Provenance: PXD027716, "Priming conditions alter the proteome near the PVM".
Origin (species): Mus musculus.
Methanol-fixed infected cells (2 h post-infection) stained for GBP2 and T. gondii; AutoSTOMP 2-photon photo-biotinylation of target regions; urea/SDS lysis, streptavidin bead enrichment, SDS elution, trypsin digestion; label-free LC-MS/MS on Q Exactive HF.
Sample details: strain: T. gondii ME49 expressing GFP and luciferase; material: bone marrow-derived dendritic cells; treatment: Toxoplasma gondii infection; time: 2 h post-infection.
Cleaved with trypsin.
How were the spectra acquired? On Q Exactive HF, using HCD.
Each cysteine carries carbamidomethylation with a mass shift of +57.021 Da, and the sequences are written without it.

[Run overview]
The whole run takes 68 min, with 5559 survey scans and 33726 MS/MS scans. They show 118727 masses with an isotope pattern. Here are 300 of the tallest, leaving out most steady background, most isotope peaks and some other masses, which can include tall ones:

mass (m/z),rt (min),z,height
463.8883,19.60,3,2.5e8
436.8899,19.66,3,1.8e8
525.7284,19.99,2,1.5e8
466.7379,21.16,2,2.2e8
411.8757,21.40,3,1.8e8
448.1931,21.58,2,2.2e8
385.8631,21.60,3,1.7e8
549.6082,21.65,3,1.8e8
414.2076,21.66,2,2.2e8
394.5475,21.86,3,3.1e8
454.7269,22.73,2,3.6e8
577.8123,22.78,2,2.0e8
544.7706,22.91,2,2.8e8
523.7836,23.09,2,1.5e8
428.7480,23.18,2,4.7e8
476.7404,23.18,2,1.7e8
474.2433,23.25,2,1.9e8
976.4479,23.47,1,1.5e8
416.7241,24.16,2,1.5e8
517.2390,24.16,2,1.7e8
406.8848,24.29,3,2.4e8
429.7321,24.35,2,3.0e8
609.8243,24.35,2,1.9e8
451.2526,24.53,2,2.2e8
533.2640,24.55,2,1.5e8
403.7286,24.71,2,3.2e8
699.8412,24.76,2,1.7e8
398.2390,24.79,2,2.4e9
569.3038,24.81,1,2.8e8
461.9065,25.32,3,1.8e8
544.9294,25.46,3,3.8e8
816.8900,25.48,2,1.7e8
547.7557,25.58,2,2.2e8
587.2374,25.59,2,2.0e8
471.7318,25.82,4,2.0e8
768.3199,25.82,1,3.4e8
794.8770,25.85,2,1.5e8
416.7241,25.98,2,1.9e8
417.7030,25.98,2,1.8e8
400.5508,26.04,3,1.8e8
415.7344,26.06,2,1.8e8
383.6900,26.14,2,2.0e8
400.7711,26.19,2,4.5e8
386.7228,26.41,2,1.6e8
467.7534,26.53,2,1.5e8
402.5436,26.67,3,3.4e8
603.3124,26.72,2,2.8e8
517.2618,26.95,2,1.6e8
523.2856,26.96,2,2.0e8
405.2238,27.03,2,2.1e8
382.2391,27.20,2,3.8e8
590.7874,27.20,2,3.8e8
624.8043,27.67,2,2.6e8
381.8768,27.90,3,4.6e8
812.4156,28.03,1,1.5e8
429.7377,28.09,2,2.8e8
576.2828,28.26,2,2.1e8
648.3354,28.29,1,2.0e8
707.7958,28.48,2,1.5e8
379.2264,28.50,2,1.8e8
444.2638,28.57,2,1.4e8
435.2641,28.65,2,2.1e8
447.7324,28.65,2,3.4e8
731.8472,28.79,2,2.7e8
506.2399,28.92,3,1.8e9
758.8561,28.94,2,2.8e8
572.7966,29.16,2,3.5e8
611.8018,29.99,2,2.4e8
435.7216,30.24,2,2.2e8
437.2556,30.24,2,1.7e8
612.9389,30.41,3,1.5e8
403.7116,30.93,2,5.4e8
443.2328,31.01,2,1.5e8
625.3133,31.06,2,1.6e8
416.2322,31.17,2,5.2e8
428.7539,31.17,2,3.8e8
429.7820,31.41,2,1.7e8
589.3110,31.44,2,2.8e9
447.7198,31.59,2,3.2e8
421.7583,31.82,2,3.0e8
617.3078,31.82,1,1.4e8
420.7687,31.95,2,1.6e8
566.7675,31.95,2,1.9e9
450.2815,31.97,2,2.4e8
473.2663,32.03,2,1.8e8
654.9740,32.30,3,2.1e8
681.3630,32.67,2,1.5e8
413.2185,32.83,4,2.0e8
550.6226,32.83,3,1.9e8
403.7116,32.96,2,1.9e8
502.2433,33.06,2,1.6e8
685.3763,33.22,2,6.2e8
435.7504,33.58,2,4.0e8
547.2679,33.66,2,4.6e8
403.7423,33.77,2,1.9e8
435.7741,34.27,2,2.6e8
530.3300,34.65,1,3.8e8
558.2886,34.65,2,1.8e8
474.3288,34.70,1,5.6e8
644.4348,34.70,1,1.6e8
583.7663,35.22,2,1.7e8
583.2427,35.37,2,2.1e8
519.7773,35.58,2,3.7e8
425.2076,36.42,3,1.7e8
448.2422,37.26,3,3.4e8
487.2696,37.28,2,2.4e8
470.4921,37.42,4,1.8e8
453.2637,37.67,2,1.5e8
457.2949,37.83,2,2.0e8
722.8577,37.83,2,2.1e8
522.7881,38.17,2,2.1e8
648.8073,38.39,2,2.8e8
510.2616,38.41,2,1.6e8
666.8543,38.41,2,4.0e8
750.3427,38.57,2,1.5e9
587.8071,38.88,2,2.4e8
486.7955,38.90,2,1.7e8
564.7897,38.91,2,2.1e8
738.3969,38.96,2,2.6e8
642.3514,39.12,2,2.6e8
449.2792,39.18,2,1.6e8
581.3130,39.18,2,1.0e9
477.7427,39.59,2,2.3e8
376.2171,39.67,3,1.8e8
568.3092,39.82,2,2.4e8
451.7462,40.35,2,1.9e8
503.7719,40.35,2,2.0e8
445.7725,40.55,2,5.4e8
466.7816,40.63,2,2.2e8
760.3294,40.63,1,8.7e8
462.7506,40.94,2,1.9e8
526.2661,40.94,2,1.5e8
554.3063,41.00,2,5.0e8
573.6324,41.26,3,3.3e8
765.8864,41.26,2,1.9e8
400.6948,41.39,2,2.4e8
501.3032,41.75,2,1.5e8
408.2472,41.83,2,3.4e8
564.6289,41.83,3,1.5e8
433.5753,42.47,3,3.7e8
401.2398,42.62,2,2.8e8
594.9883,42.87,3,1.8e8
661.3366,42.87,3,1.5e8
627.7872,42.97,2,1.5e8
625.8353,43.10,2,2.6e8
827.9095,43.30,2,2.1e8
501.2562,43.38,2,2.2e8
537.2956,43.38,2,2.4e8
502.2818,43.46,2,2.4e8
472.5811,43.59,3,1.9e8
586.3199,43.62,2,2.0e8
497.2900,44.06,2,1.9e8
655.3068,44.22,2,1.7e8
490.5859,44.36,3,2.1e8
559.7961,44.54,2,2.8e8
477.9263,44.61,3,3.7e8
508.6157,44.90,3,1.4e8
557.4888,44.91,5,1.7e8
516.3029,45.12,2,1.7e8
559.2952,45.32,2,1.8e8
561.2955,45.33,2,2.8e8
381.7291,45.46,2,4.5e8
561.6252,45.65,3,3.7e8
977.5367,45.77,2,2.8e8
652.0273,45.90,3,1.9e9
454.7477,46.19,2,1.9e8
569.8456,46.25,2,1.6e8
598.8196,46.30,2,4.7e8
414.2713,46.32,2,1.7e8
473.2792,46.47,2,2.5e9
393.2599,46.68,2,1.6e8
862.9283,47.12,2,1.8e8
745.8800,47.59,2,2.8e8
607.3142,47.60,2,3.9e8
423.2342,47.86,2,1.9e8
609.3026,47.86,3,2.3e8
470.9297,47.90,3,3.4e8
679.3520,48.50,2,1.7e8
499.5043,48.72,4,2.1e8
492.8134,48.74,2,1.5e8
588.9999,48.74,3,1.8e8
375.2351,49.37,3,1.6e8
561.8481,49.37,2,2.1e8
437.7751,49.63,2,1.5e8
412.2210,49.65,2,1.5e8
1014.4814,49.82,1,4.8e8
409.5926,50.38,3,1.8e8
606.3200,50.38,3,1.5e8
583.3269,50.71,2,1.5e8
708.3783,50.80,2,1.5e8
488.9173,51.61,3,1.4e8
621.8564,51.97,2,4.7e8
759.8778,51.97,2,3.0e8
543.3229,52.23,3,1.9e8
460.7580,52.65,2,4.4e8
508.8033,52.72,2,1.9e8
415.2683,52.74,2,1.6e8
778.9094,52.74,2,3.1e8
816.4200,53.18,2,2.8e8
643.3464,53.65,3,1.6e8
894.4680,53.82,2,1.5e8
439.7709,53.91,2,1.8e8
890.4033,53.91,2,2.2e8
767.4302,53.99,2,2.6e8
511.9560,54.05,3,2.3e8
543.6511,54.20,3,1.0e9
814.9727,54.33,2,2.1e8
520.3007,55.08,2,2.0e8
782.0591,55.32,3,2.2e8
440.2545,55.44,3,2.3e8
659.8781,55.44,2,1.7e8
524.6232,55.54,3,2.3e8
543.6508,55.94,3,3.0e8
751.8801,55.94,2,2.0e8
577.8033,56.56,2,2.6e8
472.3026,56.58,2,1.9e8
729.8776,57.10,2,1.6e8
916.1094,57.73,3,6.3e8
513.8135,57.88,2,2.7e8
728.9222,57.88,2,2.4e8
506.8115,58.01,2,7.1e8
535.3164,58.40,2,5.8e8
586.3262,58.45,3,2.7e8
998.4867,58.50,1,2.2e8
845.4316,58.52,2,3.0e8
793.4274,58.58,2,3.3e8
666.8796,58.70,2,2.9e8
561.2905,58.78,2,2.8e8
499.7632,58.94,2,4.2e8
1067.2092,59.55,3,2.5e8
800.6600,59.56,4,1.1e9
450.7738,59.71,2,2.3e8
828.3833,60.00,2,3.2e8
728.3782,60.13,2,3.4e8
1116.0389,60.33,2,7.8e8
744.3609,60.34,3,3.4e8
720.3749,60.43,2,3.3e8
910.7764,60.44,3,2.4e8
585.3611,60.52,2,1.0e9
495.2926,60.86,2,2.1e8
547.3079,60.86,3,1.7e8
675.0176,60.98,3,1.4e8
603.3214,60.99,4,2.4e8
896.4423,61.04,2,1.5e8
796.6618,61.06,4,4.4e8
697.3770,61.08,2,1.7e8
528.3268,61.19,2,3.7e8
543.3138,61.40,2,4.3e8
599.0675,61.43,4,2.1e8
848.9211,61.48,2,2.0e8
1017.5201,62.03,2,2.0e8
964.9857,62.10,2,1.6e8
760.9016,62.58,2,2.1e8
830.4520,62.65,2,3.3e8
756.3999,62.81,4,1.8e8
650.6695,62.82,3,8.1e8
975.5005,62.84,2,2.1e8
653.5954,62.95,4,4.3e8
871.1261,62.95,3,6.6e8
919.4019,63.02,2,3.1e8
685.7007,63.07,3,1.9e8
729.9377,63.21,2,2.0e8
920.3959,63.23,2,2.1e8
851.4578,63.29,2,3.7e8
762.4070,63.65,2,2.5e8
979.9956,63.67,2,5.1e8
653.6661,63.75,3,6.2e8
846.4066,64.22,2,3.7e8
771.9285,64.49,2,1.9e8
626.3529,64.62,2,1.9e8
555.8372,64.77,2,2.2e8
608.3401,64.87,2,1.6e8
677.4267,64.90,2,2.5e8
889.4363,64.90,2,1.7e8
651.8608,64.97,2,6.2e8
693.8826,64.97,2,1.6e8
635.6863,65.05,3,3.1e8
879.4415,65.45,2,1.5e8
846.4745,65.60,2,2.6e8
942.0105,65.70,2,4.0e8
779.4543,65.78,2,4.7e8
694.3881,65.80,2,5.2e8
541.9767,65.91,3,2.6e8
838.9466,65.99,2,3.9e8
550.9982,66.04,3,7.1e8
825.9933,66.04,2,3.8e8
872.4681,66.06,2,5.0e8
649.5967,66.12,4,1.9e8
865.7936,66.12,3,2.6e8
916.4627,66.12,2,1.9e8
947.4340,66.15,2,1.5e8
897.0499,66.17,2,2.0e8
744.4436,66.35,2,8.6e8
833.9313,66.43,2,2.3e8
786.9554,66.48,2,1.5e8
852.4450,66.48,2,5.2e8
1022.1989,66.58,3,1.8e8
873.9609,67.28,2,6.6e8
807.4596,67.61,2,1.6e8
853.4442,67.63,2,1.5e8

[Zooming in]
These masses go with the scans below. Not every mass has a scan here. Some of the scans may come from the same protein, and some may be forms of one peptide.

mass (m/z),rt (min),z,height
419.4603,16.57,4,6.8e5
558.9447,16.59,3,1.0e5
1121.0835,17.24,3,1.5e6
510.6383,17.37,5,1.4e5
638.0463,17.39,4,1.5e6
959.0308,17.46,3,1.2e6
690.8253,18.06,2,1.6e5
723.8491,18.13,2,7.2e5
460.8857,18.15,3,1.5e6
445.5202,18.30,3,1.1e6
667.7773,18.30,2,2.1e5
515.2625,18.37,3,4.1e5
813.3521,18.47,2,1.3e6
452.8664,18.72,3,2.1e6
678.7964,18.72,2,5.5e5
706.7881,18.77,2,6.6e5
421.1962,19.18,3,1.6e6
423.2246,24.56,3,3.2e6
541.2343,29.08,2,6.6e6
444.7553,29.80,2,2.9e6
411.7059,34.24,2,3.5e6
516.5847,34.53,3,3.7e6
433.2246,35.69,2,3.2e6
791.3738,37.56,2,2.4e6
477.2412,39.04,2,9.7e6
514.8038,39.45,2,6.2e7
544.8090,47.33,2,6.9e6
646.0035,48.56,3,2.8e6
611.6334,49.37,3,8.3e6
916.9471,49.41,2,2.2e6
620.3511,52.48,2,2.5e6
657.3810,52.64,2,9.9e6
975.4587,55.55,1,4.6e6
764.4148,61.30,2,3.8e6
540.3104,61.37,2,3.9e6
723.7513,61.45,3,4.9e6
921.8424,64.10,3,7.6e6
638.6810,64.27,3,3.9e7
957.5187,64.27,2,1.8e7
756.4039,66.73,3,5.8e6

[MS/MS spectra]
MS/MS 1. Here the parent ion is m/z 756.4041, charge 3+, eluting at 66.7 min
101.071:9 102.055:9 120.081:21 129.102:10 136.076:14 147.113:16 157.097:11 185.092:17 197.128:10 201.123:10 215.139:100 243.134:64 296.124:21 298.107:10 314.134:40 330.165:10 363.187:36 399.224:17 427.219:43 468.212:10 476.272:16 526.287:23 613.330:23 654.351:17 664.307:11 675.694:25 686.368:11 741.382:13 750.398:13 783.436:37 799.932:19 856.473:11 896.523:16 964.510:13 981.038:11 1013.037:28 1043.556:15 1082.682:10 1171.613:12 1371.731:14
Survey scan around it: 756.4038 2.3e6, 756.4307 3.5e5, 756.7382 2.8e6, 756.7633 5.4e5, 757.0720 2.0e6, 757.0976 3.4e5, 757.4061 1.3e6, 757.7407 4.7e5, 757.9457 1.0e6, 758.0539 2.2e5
Peak assignments: y1 (147.113), y3 (363.187), y4 (476.272), y5 (613.330), y7 (783.436), y8 (896.523), y9 (1043.556), y10 (1171.613), y12 (1371.731), y12^2+ (686.368), y13^2+ (750.398), y14^2+ (799.932), y15^2+ (856.473), y17^2+ (964.510), y18^2+ (1013.037), y18^3+ (675.694), b2 (243.134), b4 (427.219), y1-18 (129.102), y18-64^2+ (981.038), a2 (215.139), a4 (399.224), internal-PS-28 (157.097), internal-PS (185.092), internal-SL (201.123), internal-EPS-18 (296.124), internal-EPS (314.134), internal-SEI (330.165), internal-PSEIV (526.287), imm. Q (101.071), imm. E (102.055)
Hits:
#1 IEPSEIVQSLQM[+15.9949]LGLHISEK (very high)
Source protein: Mitochondrial adenyl nucleotide antiporter SLC25A24 (Slc25a24, Q8BMD8)

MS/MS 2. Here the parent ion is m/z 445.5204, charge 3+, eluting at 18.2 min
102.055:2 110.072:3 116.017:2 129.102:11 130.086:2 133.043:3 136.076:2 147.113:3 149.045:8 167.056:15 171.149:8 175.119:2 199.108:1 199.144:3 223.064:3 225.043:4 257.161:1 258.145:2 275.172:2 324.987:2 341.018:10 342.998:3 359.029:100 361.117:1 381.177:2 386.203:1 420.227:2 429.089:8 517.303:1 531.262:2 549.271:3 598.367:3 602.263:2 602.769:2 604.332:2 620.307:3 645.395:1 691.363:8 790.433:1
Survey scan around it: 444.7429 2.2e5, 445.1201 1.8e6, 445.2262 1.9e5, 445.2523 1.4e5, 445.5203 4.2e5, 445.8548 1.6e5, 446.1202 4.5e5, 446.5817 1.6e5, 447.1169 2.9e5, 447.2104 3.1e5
Peak assignments: y1 (147.113), y3 (420.227), y4 (549.271), y5 (620.307), y1-18 (129.102), y1-17 (130.086), y4-18 (531.262), imm. E (102.055), imm. H (110.072), imm. C(cam) (133.043)
Hits:
#1 DNHTSCAECLK (high)
Source protein: Integrin beta-2 (Itgb2, P11835)

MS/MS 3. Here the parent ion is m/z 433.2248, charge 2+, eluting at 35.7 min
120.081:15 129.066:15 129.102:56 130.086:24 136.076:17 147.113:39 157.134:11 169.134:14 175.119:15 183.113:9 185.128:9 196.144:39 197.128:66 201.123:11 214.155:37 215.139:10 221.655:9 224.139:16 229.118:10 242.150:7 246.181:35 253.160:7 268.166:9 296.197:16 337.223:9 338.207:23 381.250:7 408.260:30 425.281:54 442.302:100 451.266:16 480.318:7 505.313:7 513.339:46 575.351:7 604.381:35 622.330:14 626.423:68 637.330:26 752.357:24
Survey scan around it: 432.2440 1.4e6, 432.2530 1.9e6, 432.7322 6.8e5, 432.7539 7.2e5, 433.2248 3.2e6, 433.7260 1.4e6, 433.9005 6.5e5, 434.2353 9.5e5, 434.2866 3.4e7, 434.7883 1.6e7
Peak assignments: y1 (175.119), y3 (451.266), y5 (637.330), y6 (752.357), b2 (229.118), a2 (201.123), imm. Y (136.076)
Hits:
#1 LDADYLR (high)
Source protein: Arf-GAP with Rho-GAP domain, ANK repeat and PH domain-containing protein 1 (Arap1, Q4LDD4)

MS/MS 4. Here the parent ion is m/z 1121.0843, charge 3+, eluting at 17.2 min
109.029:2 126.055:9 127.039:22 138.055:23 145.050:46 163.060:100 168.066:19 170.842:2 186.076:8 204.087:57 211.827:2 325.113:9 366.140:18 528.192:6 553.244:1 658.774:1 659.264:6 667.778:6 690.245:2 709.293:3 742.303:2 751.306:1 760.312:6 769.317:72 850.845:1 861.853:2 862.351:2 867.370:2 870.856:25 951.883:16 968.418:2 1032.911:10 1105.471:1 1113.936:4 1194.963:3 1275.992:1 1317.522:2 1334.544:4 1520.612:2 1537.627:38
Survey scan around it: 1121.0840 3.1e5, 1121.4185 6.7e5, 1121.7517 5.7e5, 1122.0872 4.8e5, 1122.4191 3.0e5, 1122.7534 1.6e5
Peak assignments: y7 (867.370), y8 (968.418), y9 (1105.471), y9^2+ (553.244), HexNAc fragment oxonium (138.055), HexNAc-2H2O oxonium (168.066), HexNAc-H2O oxonium (186.076), HexNAc oxonium (204.087), HexHexNAc oxonium (366.140), Hex2HexNAc oxonium (528.192), Y0^2+ (667.778), Y1^2+ (769.317), Y2^2+ (870.856), Y3^2+ (951.883), Y4^2+ (1032.911), Y5^2+ (1113.936), Y0 (1334.544), Y1 (1537.627)
Hits:
#1 DN[+2026.6870]HTSCAECLK (high)
Source protein: Integrin beta-2 (Itgb2, P11835)

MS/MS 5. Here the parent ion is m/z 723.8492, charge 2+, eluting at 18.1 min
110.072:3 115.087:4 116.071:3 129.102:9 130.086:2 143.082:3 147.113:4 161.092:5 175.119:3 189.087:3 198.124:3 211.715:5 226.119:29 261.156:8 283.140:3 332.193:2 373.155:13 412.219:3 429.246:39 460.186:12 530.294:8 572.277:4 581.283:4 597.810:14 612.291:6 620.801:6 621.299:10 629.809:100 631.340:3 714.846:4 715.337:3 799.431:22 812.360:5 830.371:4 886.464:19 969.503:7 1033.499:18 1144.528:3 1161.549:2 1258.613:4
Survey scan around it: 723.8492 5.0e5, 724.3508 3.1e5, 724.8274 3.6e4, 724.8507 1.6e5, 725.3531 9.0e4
Peak assignments: y1 (147.113), y2 (261.156), y3 (332.193), y4 (429.246), y5 (530.294), y6 (631.340), y8 (799.431), y9 (886.464), y10 (1033.499), y11 (1161.549), y11^2+ (581.283), y12 (1258.613), y12^2+ (629.809), b2 (189.087), y1-18 (129.102), y1-17 (130.086), y4-17 (412.219), y10-64 (969.503), y11-17 (1144.528), y11-18^2+ (572.277), y12-64^2+ (597.810), y12-18^2+ (620.801), y12-17^2+ (621.299), a2 (161.092), precursor-18^2+ (714.846), precursor-17^2+ (715.337), internal-PQ-28 (198.124), internal-PQ (226.119), internal-PAN (283.140), internal-PQM[+15.9949] (373.155), internal-PQM[+15.9949]S (460.186)
Hits:
#1 STPQM[+15.9949]SPATTPANK (very high)
Source protein: GTPase-activating protein and VPS9 domain-containing protein 1 (Gapvd1, Q6PAR5)

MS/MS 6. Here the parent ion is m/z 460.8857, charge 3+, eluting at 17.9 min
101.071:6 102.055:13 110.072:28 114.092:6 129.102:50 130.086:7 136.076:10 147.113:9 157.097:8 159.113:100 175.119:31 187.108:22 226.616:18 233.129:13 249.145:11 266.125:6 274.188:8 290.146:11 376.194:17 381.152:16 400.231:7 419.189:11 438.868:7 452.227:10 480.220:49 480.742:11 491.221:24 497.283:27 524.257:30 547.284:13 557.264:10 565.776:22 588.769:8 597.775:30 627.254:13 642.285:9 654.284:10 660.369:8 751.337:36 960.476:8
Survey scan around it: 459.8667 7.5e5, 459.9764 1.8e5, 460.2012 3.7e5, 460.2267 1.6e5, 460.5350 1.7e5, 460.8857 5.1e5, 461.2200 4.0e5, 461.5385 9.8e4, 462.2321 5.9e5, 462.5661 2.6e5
Peak assignments: y1 (175.119), y2 (290.146), y3 (419.189), y4 (547.284), y5 (660.369), y7^2+ (452.227), y8 (960.476), y8^2+ (480.742), y9^2+ (524.257), y10^2+ (597.775), b2 (187.108), y10-64^2+ (565.776), y10-18^2+ (588.769), a2 (159.113), imm. Q (101.071), imm. E (102.055)
Hits:
#1 SVM[+15.9949]SGDQLKEDR (very high)
Source protein: GTPase-activating protein and VPS9 domain-containing protein 1 (Gapvd1, Q6PAR5)
Further peaks fit a co-eluting peptide: HQDVM[+15.9949]PYDSNR [z=3] - b2 (266.125), y3 (376.194), b3 (381.152), b4 (480.220), y4 (491.221), b5 (627.254), y5 (654.284), y6 (751.337)

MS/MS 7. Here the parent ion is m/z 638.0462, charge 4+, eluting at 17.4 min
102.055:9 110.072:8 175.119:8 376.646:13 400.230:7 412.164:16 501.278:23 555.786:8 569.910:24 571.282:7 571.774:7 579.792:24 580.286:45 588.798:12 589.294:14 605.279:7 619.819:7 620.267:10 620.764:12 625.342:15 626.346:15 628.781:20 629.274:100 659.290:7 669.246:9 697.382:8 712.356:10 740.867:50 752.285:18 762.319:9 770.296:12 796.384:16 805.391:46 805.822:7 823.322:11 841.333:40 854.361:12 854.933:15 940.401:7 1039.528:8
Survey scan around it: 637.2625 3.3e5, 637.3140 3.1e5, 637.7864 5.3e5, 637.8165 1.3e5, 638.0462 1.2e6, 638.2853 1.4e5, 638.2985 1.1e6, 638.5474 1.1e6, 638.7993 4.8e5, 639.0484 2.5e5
Peak assignments: y9 (1039.528), y10^2+ (555.786), y11^2+ (619.819), y13^2+ (712.356), y14^2+ (740.867), y15^2+ (805.391), b6 (669.246), b7 (770.296), b8 (841.333), b9 (940.401), y15-18^2+ (796.384), b7-18 (752.285), b7-18^2+ (376.646), b8-18 (823.322), b8-18^2+ (412.164), imm. E (102.055), imm. H (110.072)
Hits:
#1 HEEGSETAVEGGQQASGEHQTRPK (high)
Source protein: Rho GTPase-activating protein 6 (Arhgap6, O54834)

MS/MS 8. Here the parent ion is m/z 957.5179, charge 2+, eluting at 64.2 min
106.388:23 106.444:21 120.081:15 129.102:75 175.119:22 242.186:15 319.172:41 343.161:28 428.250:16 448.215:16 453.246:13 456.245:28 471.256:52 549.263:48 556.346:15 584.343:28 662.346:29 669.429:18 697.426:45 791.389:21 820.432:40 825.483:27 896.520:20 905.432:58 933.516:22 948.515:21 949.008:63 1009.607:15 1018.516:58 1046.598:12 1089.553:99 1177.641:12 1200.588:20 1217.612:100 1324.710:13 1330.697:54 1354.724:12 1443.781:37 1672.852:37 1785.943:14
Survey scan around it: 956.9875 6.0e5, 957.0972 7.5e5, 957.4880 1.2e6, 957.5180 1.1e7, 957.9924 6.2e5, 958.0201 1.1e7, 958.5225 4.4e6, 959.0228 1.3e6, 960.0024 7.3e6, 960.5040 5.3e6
Peak assignments: y1 (175.119), y3 (319.172), y4 (448.215), y5 (549.263), y6 (662.346), y7 (791.389), y8 (905.432), y9 (1018.516), y10 (1089.553), y11 (1217.612), y12 (1330.697), y13 (1443.781), y16 (1672.852), y17 (1785.943), b2 (242.186), b5 (471.256), b6 (584.343), b7 (697.426), b8 (825.483), b9 (896.520), b10 (1009.607), y11-17 (1200.588), b5-18 (453.246), a6 (556.346), a7 (669.429), precursor-18^2+ (948.515), precursor-17^2+ (949.008), internal-LGGD (343.161)
Hits:
#1 KLGGDLLQALNEITESGR (very high)
Source protein: Integrin beta-2 (Itgb2, P11835)
Further peaks fit a co-eluting peptide: LAM[+15.9949]QEFMILPVGASSFR [z=2] - y8 (820.432), y9 (933.516), y10 (1046.598), y11 (1177.641), y12 (1324.710)

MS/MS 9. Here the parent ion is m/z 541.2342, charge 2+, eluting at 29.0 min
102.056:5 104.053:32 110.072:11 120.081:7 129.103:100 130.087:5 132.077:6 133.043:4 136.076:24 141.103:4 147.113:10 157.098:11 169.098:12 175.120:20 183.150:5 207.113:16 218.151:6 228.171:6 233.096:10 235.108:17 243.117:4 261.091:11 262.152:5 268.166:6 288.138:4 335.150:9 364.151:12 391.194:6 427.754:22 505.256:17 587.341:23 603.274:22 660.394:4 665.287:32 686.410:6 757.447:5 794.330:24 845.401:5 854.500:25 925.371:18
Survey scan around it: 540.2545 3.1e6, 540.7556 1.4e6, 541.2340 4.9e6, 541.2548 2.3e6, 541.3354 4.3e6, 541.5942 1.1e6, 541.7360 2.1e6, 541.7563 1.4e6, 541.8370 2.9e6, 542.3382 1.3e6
Peak assignments: y1 (175.120), y2 (335.150), y4 (505.256), y5 (665.287), y6 (794.330), y7 (925.371), b2 (157.098), b3 (288.138), a2 (129.103), internal-ME-28 (233.096), internal-ME (261.091), imm. E (102.056), imm. M (104.053), imm. C(cam) (133.043)
Hits:
#1 GVMECGICR (very high)
Source protein: Integrin beta-2 (Itgb2, P11835)
Further peaks fit a co-eluting peptide: KVPAVPETLK [z=2] - y1 (147.113), b2 (228.171), y5 (587.341), y6 (686.410), y7 (757.447), y8 (854.500)

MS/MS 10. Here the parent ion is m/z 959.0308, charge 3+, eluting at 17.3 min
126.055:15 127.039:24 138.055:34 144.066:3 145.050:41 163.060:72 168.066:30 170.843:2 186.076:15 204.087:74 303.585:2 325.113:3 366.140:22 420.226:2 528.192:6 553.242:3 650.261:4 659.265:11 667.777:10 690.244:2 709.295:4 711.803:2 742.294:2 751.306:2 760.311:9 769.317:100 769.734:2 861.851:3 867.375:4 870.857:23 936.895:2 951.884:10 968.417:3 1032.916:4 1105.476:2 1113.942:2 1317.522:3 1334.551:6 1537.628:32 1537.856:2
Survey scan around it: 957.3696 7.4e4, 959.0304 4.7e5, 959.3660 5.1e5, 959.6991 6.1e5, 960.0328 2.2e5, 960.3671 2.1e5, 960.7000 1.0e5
Peak assignments: y3 (420.226), y7 (867.375), y8 (968.417), y9 (1105.476), y9^2+ (553.242), HexNAc fragment oxonium (138.055), HexNAc fragment oxonium (144.066), HexNAc-2H2O oxonium (168.066), HexNAc-H2O oxonium (186.076), HexNAc oxonium (204.087), HexHexNAc oxonium (366.140), Hex2HexNAc oxonium (528.192), Y0^2+ (667.777), Y1^2+ (769.317), Y2^2+ (870.857), Y3^2+ (951.884), Y4^2+ (1032.916), Y5^2+ (1113.942), Y0 (1334.551), Y1 (1537.628)
Hits:
#1 DN[+1540.5285]HTSCAECLK (high)
Source protein: Integrin beta-2 (Itgb2, P11835)

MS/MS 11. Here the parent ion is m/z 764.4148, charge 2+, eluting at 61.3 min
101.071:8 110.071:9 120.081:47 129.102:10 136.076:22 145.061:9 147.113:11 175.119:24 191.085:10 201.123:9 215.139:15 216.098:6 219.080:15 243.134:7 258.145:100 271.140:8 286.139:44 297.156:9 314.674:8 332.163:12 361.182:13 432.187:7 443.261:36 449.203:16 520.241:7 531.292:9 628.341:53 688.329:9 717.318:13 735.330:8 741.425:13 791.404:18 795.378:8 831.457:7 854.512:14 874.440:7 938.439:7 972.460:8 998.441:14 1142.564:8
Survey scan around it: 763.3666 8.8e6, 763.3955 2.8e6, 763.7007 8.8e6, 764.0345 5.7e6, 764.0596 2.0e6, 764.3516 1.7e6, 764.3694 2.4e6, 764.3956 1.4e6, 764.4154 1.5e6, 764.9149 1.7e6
Peak assignments: y1 (147.113), y4 (443.261), y7 (741.425), y8 (854.512), b2 (219.080), b3 (332.163), y1-18 (129.102), y2-17 (201.123), a2 (191.085), imm. Q (101.071)
Hits:
#1 M[+15.9949]ALDNLLANLPQAK (high)
Source protein: GTPase-activating protein and VPS9 domain-containing protein 1 (Gapvd1, Q6PAR5)

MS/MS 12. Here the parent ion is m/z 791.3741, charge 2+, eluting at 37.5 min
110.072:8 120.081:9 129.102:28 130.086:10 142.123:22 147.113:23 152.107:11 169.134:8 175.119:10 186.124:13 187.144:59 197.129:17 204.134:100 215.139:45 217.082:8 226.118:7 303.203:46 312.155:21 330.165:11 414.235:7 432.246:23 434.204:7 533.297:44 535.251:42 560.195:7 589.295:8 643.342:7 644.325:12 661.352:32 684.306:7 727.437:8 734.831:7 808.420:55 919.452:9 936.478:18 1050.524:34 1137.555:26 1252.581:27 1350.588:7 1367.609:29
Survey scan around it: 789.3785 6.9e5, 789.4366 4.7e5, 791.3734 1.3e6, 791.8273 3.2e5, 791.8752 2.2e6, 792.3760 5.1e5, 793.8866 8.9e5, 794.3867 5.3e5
Peak assignments: y1 (147.113), y2 (204.134), y3 (303.203), y4 (432.246), y5 (533.297), y6 (661.352), y7 (808.420), y8 (936.478), y9 (1050.524), y10 (1137.555), y11 (1252.581), y12 (1367.609), y12^2+ (684.306), y13^2+ (734.831), b2 (215.139), b3 (330.165), y1-18 (129.102), y1-17 (130.086), y2-18 (186.124), y4-18 (414.235), y6-18 (643.342), y6-17 (644.325), y8-17 (919.452), y12-17 (1350.588), b2-18 (197.129), b3-18 (312.155), a2 (187.144), internal-TD (217.082), imm. F (120.081)
Hits:
#1 LTDN[+0.9840]SNQFQTEVGK (very high)
Source protein: Integrin beta-2 (Itgb2, P11835)

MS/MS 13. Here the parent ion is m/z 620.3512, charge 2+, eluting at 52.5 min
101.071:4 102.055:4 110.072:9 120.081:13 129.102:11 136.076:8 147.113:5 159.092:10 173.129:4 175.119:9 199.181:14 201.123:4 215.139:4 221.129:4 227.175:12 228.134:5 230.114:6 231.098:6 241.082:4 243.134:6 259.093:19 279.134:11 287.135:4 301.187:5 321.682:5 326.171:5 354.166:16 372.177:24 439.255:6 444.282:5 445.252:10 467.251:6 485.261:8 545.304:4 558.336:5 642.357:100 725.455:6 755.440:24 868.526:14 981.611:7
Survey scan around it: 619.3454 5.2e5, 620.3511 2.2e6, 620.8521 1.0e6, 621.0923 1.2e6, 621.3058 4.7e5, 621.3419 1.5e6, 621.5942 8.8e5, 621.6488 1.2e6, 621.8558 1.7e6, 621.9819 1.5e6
Peak assignments: y1 (175.119), y5 (545.304), y6 (642.357), y6^2+ (321.682), y7 (755.440), y8 (868.526), y9 (981.611), b2 (259.093), b3 (372.177), b4 (485.261), b2-18 (241.082), b3-18 (354.166), b4-18 (467.251), a1 (102.055), a2 (231.098), internal-LL-28 (199.181), internal-EL-28 (215.139), internal-LL (227.175), internal-EL (243.134)
Hits:
#1 EELLLPSVSPR (very high)
Source protein: Arf-GAP with Rho-GAP domain, ANK repeat and PH domain-containing protein 1 (Arap1, Q4LDD4)

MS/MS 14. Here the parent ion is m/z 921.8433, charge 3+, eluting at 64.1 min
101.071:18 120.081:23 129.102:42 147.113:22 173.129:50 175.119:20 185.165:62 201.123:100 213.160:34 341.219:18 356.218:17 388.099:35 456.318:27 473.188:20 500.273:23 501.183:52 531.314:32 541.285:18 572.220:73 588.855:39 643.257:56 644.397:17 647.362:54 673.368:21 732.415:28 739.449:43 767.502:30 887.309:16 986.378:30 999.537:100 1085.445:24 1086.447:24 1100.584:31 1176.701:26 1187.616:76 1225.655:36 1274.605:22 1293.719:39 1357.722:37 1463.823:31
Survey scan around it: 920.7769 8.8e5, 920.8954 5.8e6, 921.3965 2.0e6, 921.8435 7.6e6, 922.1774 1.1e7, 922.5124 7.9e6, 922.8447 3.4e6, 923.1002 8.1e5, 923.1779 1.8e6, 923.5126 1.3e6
Peak assignments: y1 (147.113), y4 (456.318), y7 (767.502), y12 (1176.701), y12^2+ (588.855), y23^2+ (1225.655), b2 (201.123), y1-18 (129.102), a2 (173.129), internal-PDLPLH (673.368)
Hits:
#1 SLIPDLPLHPM[+15.9949]DELPGGPTPITPVIK (low)
Source protein: Arf-GAP with Rho-GAP domain, ANK repeat and PH domain-containing protein 1 (Arap1, Q4LDD4), if the peptide is right

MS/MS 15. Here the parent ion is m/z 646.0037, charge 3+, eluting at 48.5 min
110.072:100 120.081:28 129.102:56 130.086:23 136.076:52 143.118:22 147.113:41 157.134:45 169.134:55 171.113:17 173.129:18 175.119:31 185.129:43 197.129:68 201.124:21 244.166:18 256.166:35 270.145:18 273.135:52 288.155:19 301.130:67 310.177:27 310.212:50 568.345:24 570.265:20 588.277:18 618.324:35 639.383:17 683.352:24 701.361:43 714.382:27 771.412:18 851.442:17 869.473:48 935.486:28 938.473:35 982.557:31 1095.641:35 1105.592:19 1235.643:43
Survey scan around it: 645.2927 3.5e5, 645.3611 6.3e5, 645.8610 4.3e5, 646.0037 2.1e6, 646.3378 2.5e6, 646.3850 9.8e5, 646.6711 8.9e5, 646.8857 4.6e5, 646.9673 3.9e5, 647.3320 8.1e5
Peak assignments: y1 (147.113), y2 (310.177), y6 (714.382), y7 (851.442), y8 (938.473), y11 (1235.643), y11^2+ (618.324), b2 (301.130), b5 (588.277), b6 (701.361), y1-18 (129.102), y1-17 (130.086), b5-18 (570.265), b6-18 (683.352), a2 (273.135), internal-VT-28 (173.129), internal-VT (201.124), internal-SVT-18 (270.145), internal-SVT (288.155), imm. H (110.072), imm. F (120.081), imm. Y (136.076)
Hits:
#1 HYSVTLPTVSHSGFLYK (very high)
Source protein: Arf-GAP with Rho-GAP domain, ANK repeat and PH domain-containing protein 1 (Arap1, Q4LDD4)

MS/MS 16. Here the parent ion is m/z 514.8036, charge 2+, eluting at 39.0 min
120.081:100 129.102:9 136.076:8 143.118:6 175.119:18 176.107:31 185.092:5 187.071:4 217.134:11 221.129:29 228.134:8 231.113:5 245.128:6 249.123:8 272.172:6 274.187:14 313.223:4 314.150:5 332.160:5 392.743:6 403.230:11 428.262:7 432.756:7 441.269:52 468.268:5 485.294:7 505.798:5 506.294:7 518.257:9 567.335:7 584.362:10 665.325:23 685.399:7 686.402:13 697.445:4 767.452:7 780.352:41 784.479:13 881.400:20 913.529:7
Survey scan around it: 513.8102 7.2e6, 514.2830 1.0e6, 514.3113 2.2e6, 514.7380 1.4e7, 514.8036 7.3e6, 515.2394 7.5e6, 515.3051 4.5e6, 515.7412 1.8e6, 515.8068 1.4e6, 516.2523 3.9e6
Peak assignments: no ion series assigned
Hits: no confident match
A peptide near this m/z would explain some peaks: FTDFDEVR [z=2] - y1 (175.119), b2 (249.123), y2 (274.187), y3 (403.230), y4 (518.257), y5 (665.325), y6 (780.352), y7 (881.400)

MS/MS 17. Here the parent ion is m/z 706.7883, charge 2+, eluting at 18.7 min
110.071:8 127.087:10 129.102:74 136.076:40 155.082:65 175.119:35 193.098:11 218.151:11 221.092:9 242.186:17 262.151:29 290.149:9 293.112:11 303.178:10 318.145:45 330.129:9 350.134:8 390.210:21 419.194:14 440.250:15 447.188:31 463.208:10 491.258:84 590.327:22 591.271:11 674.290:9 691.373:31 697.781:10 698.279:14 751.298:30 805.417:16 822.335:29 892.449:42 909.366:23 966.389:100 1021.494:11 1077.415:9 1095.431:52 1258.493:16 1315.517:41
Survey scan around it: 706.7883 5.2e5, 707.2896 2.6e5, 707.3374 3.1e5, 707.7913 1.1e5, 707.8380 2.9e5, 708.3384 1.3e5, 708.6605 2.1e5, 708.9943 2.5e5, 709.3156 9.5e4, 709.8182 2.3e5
Peak assignments: y1 (175.119), y2 (303.178), y3 (463.208), y4 (591.271), y5 (751.298), y6 (822.335), y7 (909.366), y8 (966.389), y9 (1095.431), y10 (1258.493), y11 (1315.517), b2 (155.082), b3 (318.145), b4 (447.188), y9-18 (1077.415), a2 (127.087), a3 (290.149), a4 (419.194), precursor-18^2+ (697.781), precursor-17^2+ (698.279), internal-GY-28 (193.098), internal-GY (221.092), internal-YE (293.112), internal-GYE (350.134), imm. Y (136.076)
Hits:
#1 PGYEGSACQCQR (very high)
Source protein: Integrin beta-2 (Itgb2, P11835)

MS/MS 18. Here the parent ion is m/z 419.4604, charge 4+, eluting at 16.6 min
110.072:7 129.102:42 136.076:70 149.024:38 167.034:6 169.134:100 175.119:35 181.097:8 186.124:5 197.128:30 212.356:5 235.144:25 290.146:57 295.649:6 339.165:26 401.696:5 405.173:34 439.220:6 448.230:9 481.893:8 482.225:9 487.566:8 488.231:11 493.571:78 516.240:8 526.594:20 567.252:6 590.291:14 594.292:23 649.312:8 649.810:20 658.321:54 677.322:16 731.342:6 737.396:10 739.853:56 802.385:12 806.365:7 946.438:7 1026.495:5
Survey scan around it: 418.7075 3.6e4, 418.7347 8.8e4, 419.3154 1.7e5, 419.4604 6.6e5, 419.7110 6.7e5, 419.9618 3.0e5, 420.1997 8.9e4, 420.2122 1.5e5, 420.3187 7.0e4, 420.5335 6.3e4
Peak assignments: y1 (175.119), y2 (290.146), y3 (405.173), y5 (590.291), y5^2+ (295.649), y6 (677.322), y6^2+ (339.165), y7 (806.365), y9^2+ (516.240), y10^2+ (594.292), y11^2+ (658.321), y11^3+ (439.220), y12^2+ (739.853), y12^3+ (493.571), y13^3+ (526.594), b2 (197.128), y11-18^2+ (649.312), y11-17^2+ (649.810), y12-17^2+ (731.342), a2 (169.134), internal-GK (186.124), internal-YQR (448.230), imm. Y (136.076)
Hits:
#1 PVYQRPQESGKDDR (very high)
Source protein: Rho GTPase-activating protein 6 (Arhgap6, O54834)

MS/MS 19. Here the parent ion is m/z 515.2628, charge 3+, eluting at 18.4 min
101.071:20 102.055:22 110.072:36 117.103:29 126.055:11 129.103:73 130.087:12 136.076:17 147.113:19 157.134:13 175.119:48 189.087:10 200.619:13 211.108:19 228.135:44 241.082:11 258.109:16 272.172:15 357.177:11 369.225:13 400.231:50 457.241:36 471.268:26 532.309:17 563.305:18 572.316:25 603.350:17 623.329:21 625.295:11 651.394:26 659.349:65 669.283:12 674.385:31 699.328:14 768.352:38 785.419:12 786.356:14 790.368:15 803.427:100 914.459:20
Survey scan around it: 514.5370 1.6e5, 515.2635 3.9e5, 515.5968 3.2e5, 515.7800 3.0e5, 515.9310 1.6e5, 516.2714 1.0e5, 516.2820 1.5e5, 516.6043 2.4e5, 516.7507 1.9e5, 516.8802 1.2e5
Peak assignments: y1 (175.119), y3 (400.231), y3^2+ (200.619), y4 (471.268), y5 (572.316), y6 (659.349), b6 (699.328), b7 (786.356), b7-18 (768.352), internal-STAP (357.177), imm. Q (101.071), imm. E (102.055)
Hits:
#1 KSPEQESVSTAPQR (very high)
Source protein: Spartin (Spart, Q8R1X6)

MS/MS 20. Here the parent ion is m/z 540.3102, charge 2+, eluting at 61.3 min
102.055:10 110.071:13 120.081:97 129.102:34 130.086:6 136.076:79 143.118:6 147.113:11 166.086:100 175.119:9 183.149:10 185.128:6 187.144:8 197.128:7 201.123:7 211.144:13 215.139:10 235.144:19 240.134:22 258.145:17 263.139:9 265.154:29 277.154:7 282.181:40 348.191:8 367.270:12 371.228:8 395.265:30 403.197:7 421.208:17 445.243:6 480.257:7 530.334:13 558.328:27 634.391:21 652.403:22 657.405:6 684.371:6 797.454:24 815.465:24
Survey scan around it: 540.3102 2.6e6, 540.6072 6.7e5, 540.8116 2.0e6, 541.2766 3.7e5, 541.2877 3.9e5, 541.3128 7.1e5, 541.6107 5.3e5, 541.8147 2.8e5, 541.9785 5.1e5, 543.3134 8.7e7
Peak assignments: y1 (166.086), y2 (265.154), b7 (815.465), b6-18 (684.371), b7-18 (797.454), imm. E (102.055), imm. F (120.081)
Hits:
#1 QEALLFLVF (high)
Source protein: F-box DNA helicase 1 (Fbh1, Q8K2I9)

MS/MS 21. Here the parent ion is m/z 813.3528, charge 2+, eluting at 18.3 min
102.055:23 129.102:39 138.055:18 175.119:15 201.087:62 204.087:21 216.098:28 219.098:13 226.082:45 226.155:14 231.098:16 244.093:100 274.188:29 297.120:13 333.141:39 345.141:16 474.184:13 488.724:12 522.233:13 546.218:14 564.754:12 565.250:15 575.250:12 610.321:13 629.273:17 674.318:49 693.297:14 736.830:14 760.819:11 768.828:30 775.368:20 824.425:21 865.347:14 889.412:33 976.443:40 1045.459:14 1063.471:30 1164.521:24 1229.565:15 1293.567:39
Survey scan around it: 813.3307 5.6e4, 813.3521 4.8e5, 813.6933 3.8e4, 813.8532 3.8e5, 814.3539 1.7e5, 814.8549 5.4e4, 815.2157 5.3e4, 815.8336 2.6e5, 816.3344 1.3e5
Peak assignments: y2 (219.098), y3 (333.141), b2 (226.155), b5 (575.250), b6 (674.318), b7 (775.368), b8 (889.412), b9 (976.443), b9^2+ (488.724), b10 (1063.471), b11 (1164.521), b12 (1293.567), b14^2+ (768.828), y2-18 (201.087), b6-64 (610.321), b10-18 (1045.459), b12-64 (1229.565), internal-TN (216.098), internal-EN-18 (226.082), internal-TE (231.098), internal-EN (244.093), internal-TEN (345.141), internal-TENE (474.184), imm. E (102.055)
Hits:
#1 KPDSM[+15.9949]VTNSSTENEA (very high)
Source protein: Cytoplasmic dynein 1 light intermediate chain 2 (Dync1li2, Q6PDL0)

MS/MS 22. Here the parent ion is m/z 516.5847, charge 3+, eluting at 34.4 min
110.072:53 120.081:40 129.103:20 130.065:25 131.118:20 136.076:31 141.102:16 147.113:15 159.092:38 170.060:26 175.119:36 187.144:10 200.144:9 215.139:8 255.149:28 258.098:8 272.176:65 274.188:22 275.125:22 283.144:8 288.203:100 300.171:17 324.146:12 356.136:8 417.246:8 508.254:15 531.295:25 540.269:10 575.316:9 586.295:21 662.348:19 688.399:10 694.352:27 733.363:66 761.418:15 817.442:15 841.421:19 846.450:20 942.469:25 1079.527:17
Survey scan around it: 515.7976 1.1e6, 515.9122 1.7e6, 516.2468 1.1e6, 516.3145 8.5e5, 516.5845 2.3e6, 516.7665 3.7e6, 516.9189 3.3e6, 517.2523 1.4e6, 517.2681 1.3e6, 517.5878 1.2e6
Peak assignments: no ion series assigned
Hits: unidentified

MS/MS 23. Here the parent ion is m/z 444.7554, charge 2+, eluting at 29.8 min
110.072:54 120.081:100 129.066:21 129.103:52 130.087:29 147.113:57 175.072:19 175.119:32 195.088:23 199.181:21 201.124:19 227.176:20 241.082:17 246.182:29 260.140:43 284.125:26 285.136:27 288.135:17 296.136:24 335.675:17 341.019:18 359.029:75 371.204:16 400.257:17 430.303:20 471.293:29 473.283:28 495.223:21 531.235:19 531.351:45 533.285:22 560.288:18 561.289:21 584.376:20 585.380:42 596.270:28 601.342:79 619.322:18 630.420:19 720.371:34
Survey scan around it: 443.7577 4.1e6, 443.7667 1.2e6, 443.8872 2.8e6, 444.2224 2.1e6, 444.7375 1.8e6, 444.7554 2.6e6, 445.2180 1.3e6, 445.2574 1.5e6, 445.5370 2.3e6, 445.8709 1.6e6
Peak assignments: y1 (147.113), y2 (246.182), y4 (430.303), y5 (531.351), y6 (630.420), y1-18 (129.103), y1-17 (130.087), b2-18 (241.082)
Hits:
#1 EEVTAIVK (very high)
Source protein: Arf-GAP with Rho-GAP domain, ANK repeat and PH domain-containing protein 1 (Arap1, Q4LDD4)

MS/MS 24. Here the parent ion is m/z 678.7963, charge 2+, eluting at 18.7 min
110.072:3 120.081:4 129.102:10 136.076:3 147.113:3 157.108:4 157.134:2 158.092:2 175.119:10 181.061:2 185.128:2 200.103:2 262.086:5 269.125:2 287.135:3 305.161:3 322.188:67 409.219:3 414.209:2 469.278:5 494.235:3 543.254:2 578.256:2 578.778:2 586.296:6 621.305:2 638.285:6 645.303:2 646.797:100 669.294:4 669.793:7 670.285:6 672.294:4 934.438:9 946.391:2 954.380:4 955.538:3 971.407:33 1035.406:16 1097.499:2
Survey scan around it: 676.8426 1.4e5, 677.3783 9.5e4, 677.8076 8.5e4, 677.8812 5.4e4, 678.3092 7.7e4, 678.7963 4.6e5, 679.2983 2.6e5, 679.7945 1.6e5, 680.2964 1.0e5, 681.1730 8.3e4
Peak assignments: y1 (175.119), y2 (322.188), b3 (414.209), b4 (543.254), b5 (672.294), b8 (1035.406), y1-18 (157.108), y1-17 (158.092), y2-17 (305.161), b8-64 (971.407), precursor-64^2+ (646.797), precursor-18^2+ (669.793), precursor-17^2+ (670.285), imm. F (120.081)
Hits:
#1 RQEEETM[+15.9949]DFR (very high)
Source protein: RAC-alpha serine/threonine-protein kinase (Akt1, P31750)

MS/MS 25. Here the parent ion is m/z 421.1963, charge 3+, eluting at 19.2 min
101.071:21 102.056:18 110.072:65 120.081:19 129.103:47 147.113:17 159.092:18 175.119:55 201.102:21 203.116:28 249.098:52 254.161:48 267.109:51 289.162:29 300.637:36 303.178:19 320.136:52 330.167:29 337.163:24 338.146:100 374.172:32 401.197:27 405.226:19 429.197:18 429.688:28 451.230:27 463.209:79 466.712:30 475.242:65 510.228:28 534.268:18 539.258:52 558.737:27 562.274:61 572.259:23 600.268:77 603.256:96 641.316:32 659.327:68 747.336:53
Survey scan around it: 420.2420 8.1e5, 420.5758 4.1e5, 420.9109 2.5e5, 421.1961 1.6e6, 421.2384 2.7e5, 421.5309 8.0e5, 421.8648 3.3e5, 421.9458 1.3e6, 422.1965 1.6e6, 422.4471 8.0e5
Peak assignments: y1 (175.119), y2 (289.162), y3 (475.242), y4 (562.274), y5 (659.327), y5^2+ (330.167), b2 (254.161), b3 (401.197), b3^2+ (201.102), b5 (603.256), y5-18 (641.316), b5-64 (539.258), imm. W (159.092)
Hits:
#1 RPM[+15.9949]SDPSWNR (very high)
Source protein: GTPase-activating protein and VPS9 domain-containing protein 1 (Gapvd1, Q6PAR5)
Further peaks fit a co-eluting peptide: EHAITNSGQFHCQR [z=4] - b2 (267.109), y2 (303.178), b3 (338.146), b4 (451.230), y3 (463.209), y4 (600.268), y5 (747.336)

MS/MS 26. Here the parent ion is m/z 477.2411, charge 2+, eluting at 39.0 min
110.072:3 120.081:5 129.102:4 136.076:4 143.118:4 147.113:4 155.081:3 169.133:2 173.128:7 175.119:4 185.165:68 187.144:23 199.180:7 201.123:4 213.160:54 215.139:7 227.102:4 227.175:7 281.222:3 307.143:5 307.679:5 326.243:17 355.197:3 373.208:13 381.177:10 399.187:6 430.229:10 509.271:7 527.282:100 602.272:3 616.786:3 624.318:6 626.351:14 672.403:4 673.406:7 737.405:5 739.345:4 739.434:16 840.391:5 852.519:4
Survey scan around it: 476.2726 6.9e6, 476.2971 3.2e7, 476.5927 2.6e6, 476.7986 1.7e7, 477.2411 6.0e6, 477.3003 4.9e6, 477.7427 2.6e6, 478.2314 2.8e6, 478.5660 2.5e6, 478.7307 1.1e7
Peak assignments: y1 (147.113), y2 (307.143), y5 (624.318), y6 (739.345), y7 (840.391), b2 (215.139), y1-18 (129.102), a2 (187.144), imm. F (120.081)
Hits:
#1 ITDFGLCK (high)
Source protein: RAC-alpha serine/threonine-protein kinase (Akt1, P31750) (or a close relative)
Further peaks fit a co-eluting peptide: VLLVPGPEK [z=2] - b2 (213.160), b3 (326.243), y3 (373.208), y4 (430.229), y5 (527.282), y6 (626.351), y7 (739.434), y8 (852.519)

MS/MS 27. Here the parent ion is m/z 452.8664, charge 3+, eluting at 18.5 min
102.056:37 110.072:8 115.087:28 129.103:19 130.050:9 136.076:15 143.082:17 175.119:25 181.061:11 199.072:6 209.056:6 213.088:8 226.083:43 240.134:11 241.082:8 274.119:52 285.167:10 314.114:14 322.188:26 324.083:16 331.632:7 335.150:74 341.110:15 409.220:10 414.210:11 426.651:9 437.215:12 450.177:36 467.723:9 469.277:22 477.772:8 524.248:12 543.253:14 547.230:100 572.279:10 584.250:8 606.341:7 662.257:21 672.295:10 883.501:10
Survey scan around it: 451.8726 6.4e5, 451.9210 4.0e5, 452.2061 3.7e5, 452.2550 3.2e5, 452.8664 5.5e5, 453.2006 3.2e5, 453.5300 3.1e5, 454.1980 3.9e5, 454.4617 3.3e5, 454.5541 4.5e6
Same neutral mass as scan 24, in a different charge state and at about the same time. The peaks in common include that scan's b3, b4, b5, y1 and y2.
Peak assignments: y1 (175.119), y2 (322.188), y3 (437.215), y4 (584.250), b2 (285.167), b3 (414.210), b4 (543.253), b5 (672.295), imm. E (102.056)
Hits:
#1 RQEEETM[+15.9949]DFR (very high)
Source protein: RAC-alpha serine/threonine-protein kinase (Akt1, P31750)

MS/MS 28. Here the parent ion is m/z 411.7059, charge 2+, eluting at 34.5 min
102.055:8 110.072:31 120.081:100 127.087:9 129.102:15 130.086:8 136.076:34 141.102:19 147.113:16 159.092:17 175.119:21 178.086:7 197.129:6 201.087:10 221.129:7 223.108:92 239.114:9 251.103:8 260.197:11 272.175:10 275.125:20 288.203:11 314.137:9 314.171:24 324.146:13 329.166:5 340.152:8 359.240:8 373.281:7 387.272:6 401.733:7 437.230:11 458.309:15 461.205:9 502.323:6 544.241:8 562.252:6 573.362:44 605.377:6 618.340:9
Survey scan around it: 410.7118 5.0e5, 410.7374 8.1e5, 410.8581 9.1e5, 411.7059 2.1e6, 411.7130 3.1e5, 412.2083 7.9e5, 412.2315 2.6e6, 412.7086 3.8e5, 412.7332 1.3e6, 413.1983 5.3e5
Peak assignments: no ion series assigned
Hits: not identified

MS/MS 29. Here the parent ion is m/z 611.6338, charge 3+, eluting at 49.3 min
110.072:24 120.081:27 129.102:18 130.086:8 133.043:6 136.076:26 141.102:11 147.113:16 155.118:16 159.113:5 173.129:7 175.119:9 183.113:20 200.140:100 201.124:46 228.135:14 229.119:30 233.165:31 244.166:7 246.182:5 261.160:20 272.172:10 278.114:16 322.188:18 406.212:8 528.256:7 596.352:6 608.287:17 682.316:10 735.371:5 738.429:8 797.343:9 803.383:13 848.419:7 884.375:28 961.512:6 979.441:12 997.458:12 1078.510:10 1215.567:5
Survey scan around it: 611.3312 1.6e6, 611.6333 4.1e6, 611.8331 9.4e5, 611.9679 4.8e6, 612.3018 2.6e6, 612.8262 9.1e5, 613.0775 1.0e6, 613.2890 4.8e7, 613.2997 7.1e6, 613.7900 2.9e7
Peak assignments: y1 (147.113), y2 (246.182), y3 (406.212), y6 (735.371), y8 (979.441), y9 (1078.510), y10 (1215.567), y10^2+ (608.287), y13^2+ (803.383), b2 (228.135), y1-18 (129.102), y1-17 (130.086), a2 (200.140), internal-SL-28 (173.129), internal-SL-18 (183.113), internal-SL (201.124), internal-VE (229.119), internal-YN (278.114), internal-YNIH (528.256), imm. H (110.072), imm. C(cam) (133.043), imm. Y (136.076)
Hits:
#1 NIYNIHVEDSLECVK (very high)
Source protein: Integrin beta-2 (Itgb2, P11835)

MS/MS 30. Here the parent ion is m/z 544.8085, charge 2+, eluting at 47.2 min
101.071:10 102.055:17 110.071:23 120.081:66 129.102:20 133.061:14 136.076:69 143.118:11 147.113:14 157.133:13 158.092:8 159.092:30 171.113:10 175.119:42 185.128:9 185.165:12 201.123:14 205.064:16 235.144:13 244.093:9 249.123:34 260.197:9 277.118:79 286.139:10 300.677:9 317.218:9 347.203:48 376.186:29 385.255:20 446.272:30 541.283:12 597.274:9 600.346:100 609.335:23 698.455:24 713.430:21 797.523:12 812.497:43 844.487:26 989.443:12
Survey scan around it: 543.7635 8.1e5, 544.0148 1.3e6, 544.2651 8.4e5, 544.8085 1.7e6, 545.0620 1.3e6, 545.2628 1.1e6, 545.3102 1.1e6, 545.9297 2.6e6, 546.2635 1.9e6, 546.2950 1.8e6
Peak assignments: y1 (175.119), y3 (385.255), y6 (698.455), y7 (797.523), b2 (205.064), y1-17 (158.092)
Hits:
#1 M[+15.9949]GSVSLIPLR (high)
Source protein: Arf-GAP with Rho-GAP domain, ANK repeat and PH domain-containing protein 1 (Arap1, Q4LDD4)
Further peaks fit a co-eluting peptide: FEVIPQSIR [z=2] - b2 (277.118), b3 (376.186), y5 (600.346), y6 (713.430), y7 (812.497)

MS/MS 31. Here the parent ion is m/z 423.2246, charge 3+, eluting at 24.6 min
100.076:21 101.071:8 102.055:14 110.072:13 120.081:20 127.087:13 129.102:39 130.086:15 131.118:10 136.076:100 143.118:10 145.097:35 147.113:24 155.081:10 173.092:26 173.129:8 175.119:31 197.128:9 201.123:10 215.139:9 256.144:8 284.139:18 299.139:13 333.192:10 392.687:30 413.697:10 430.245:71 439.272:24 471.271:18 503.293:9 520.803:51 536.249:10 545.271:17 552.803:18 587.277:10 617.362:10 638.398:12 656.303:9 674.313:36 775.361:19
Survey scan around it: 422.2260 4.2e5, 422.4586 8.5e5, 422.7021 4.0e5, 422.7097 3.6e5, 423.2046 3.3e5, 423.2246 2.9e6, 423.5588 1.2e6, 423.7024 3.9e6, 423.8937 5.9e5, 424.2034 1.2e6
Peak assignments: y1 (175.119), y6 (638.398), y8^2+ (471.271), y9^2+ (552.803), b6^2+ (413.697), y8-64^2+ (439.272), y9-64^2+ (520.803), a2 (299.139), imm. Y (136.076)
Hits:
#1 YYM[+15.9949]RPVAPVR (very high)
Source protein: Equilibrative nucleoside transporter 3 (Slc29a3, Q99P65)

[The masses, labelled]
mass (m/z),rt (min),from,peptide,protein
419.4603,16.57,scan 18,PVYQRPQESGKDDR,Arhgap6
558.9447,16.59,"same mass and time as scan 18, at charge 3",PVYQRPQESGKDDR,Arhgap6
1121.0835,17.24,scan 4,DN[+2026.6870]HTSCAECLK,Itgb2
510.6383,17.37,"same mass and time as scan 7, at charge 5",HEEGSETAVEGGQQASGEHQTRPK,Arhgap6
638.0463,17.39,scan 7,HEEGSETAVEGGQQASGEHQTRPK,Arhgap6
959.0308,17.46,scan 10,DN[+1540.5285]HTSCAECLK,Itgb2
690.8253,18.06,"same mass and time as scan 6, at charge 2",SVM[+15.9949]SGDQLKEDR,Gapvd1
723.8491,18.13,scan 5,STPQM[+15.9949]SPATTPANK,Gapvd1
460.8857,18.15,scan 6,SVM[+15.9949]SGDQLKEDR,Gapvd1
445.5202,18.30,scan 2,DNHTSCAECLK,Itgb2
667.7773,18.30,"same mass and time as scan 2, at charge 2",DNHTSCAECLK,Itgb2
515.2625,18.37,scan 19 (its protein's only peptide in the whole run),KSPEQESVSTAPQR,Spart (rests on one peptide)
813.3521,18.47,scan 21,KPDSM[+15.9949]VTNSSTENEA,Dync1li2
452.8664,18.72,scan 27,RQEEETM[+15.9949]DFR,Akt1
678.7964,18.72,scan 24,RQEEETM[+15.9949]DFR,Akt1
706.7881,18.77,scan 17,PGYEGSACQCQR,Itgb2
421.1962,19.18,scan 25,RPM[+15.9949]SDPSWNR,Gapvd1
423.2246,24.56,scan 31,YYM[+15.9949]RPVAPVR,Slc29a3
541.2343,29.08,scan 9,GVMECGICR,Itgb2
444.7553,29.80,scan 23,EEVTAIVK,Arap1
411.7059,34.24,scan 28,unlabelled,-
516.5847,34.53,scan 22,unlabelled,-
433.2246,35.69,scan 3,LDADYLR,Arap1
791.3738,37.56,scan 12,LTDN[+0.9840]SNQFQTEVGK,Itgb2
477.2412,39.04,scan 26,ITDFGLCK,Akt1 (or a close relative)
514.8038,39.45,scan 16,unlabelled,-
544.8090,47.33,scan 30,M[+15.9949]GSVSLIPLR,Arap1
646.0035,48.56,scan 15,HYSVTLPTVSHSGFLYK,Arap1
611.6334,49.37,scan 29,NIYNIHVEDSLECVK,Itgb2
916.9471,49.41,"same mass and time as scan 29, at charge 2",NIYNIHVEDSLECVK,Itgb2
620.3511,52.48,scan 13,EELLLPSVSPR,Arap1
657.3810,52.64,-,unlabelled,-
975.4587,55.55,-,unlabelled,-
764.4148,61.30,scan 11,M[+15.9949]ALDNLLANLPQAK,Gapvd1
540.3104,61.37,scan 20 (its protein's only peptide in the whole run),QEALLFLVF,Fbh1 (rests on one peptide)
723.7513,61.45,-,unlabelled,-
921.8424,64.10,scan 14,SLIPDLPLHPM[+15.9949]DELPGGPTPITPVIK (uncertain),"Arap1, if the peptide is right"
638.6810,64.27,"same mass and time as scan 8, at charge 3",KLGGDLLQALNEITESGR,Itgb2
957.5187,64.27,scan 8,KLGGDLLQALNEITESGR,Itgb2
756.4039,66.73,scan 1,IEPSEIVQSLQM[+15.9949]LGLHISEK,Slc25a24

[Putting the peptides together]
- Scans 2, 4, 8, 9, 10, 12, 17 and 29: 6 peptides of Integrin beta-2 (Itgb2, P11835). These scans cover residues 149-166, 211-224, 464-472, 567-578, 625-635 and 685-699 of its 771 residues.
- Scans 3, 13, 15, 23 and 30: 5 peptides of Arf-GAP with Rho-GAP domain, ANK repeat and PH domain-containing protein 1 (Arap1, Q4LDD4). These scans cover residues 175-185, 354-360, 738-754, 1153-1160 and 1419-1428 of its 1452 residues. Scan 14 may belong here too.
- Scans 5, 6, 11 and 25: 4 peptides of GTPase-activating protein and VPS9 domain-containing protein 1 (Gapvd1, Q6PAR5). These scans cover residues 423-448, 461-474 and 911-920 of its 1458 residues.
- Scans 7 and 18: 2 peptides of Rho GTPase-activating protein 6 (Arhgap6, O54834). These scans cover residues 870-883 and 914-937 of its 987 residues.
- Scans 24, 26 and 27: 2 peptides of RAC-alpha serine/threonine-protein kinase (Akt1, P31750). These scans cover residues 112-121 and 290-297 of its 480 residues. 1 of the peptides could also come from a close relative.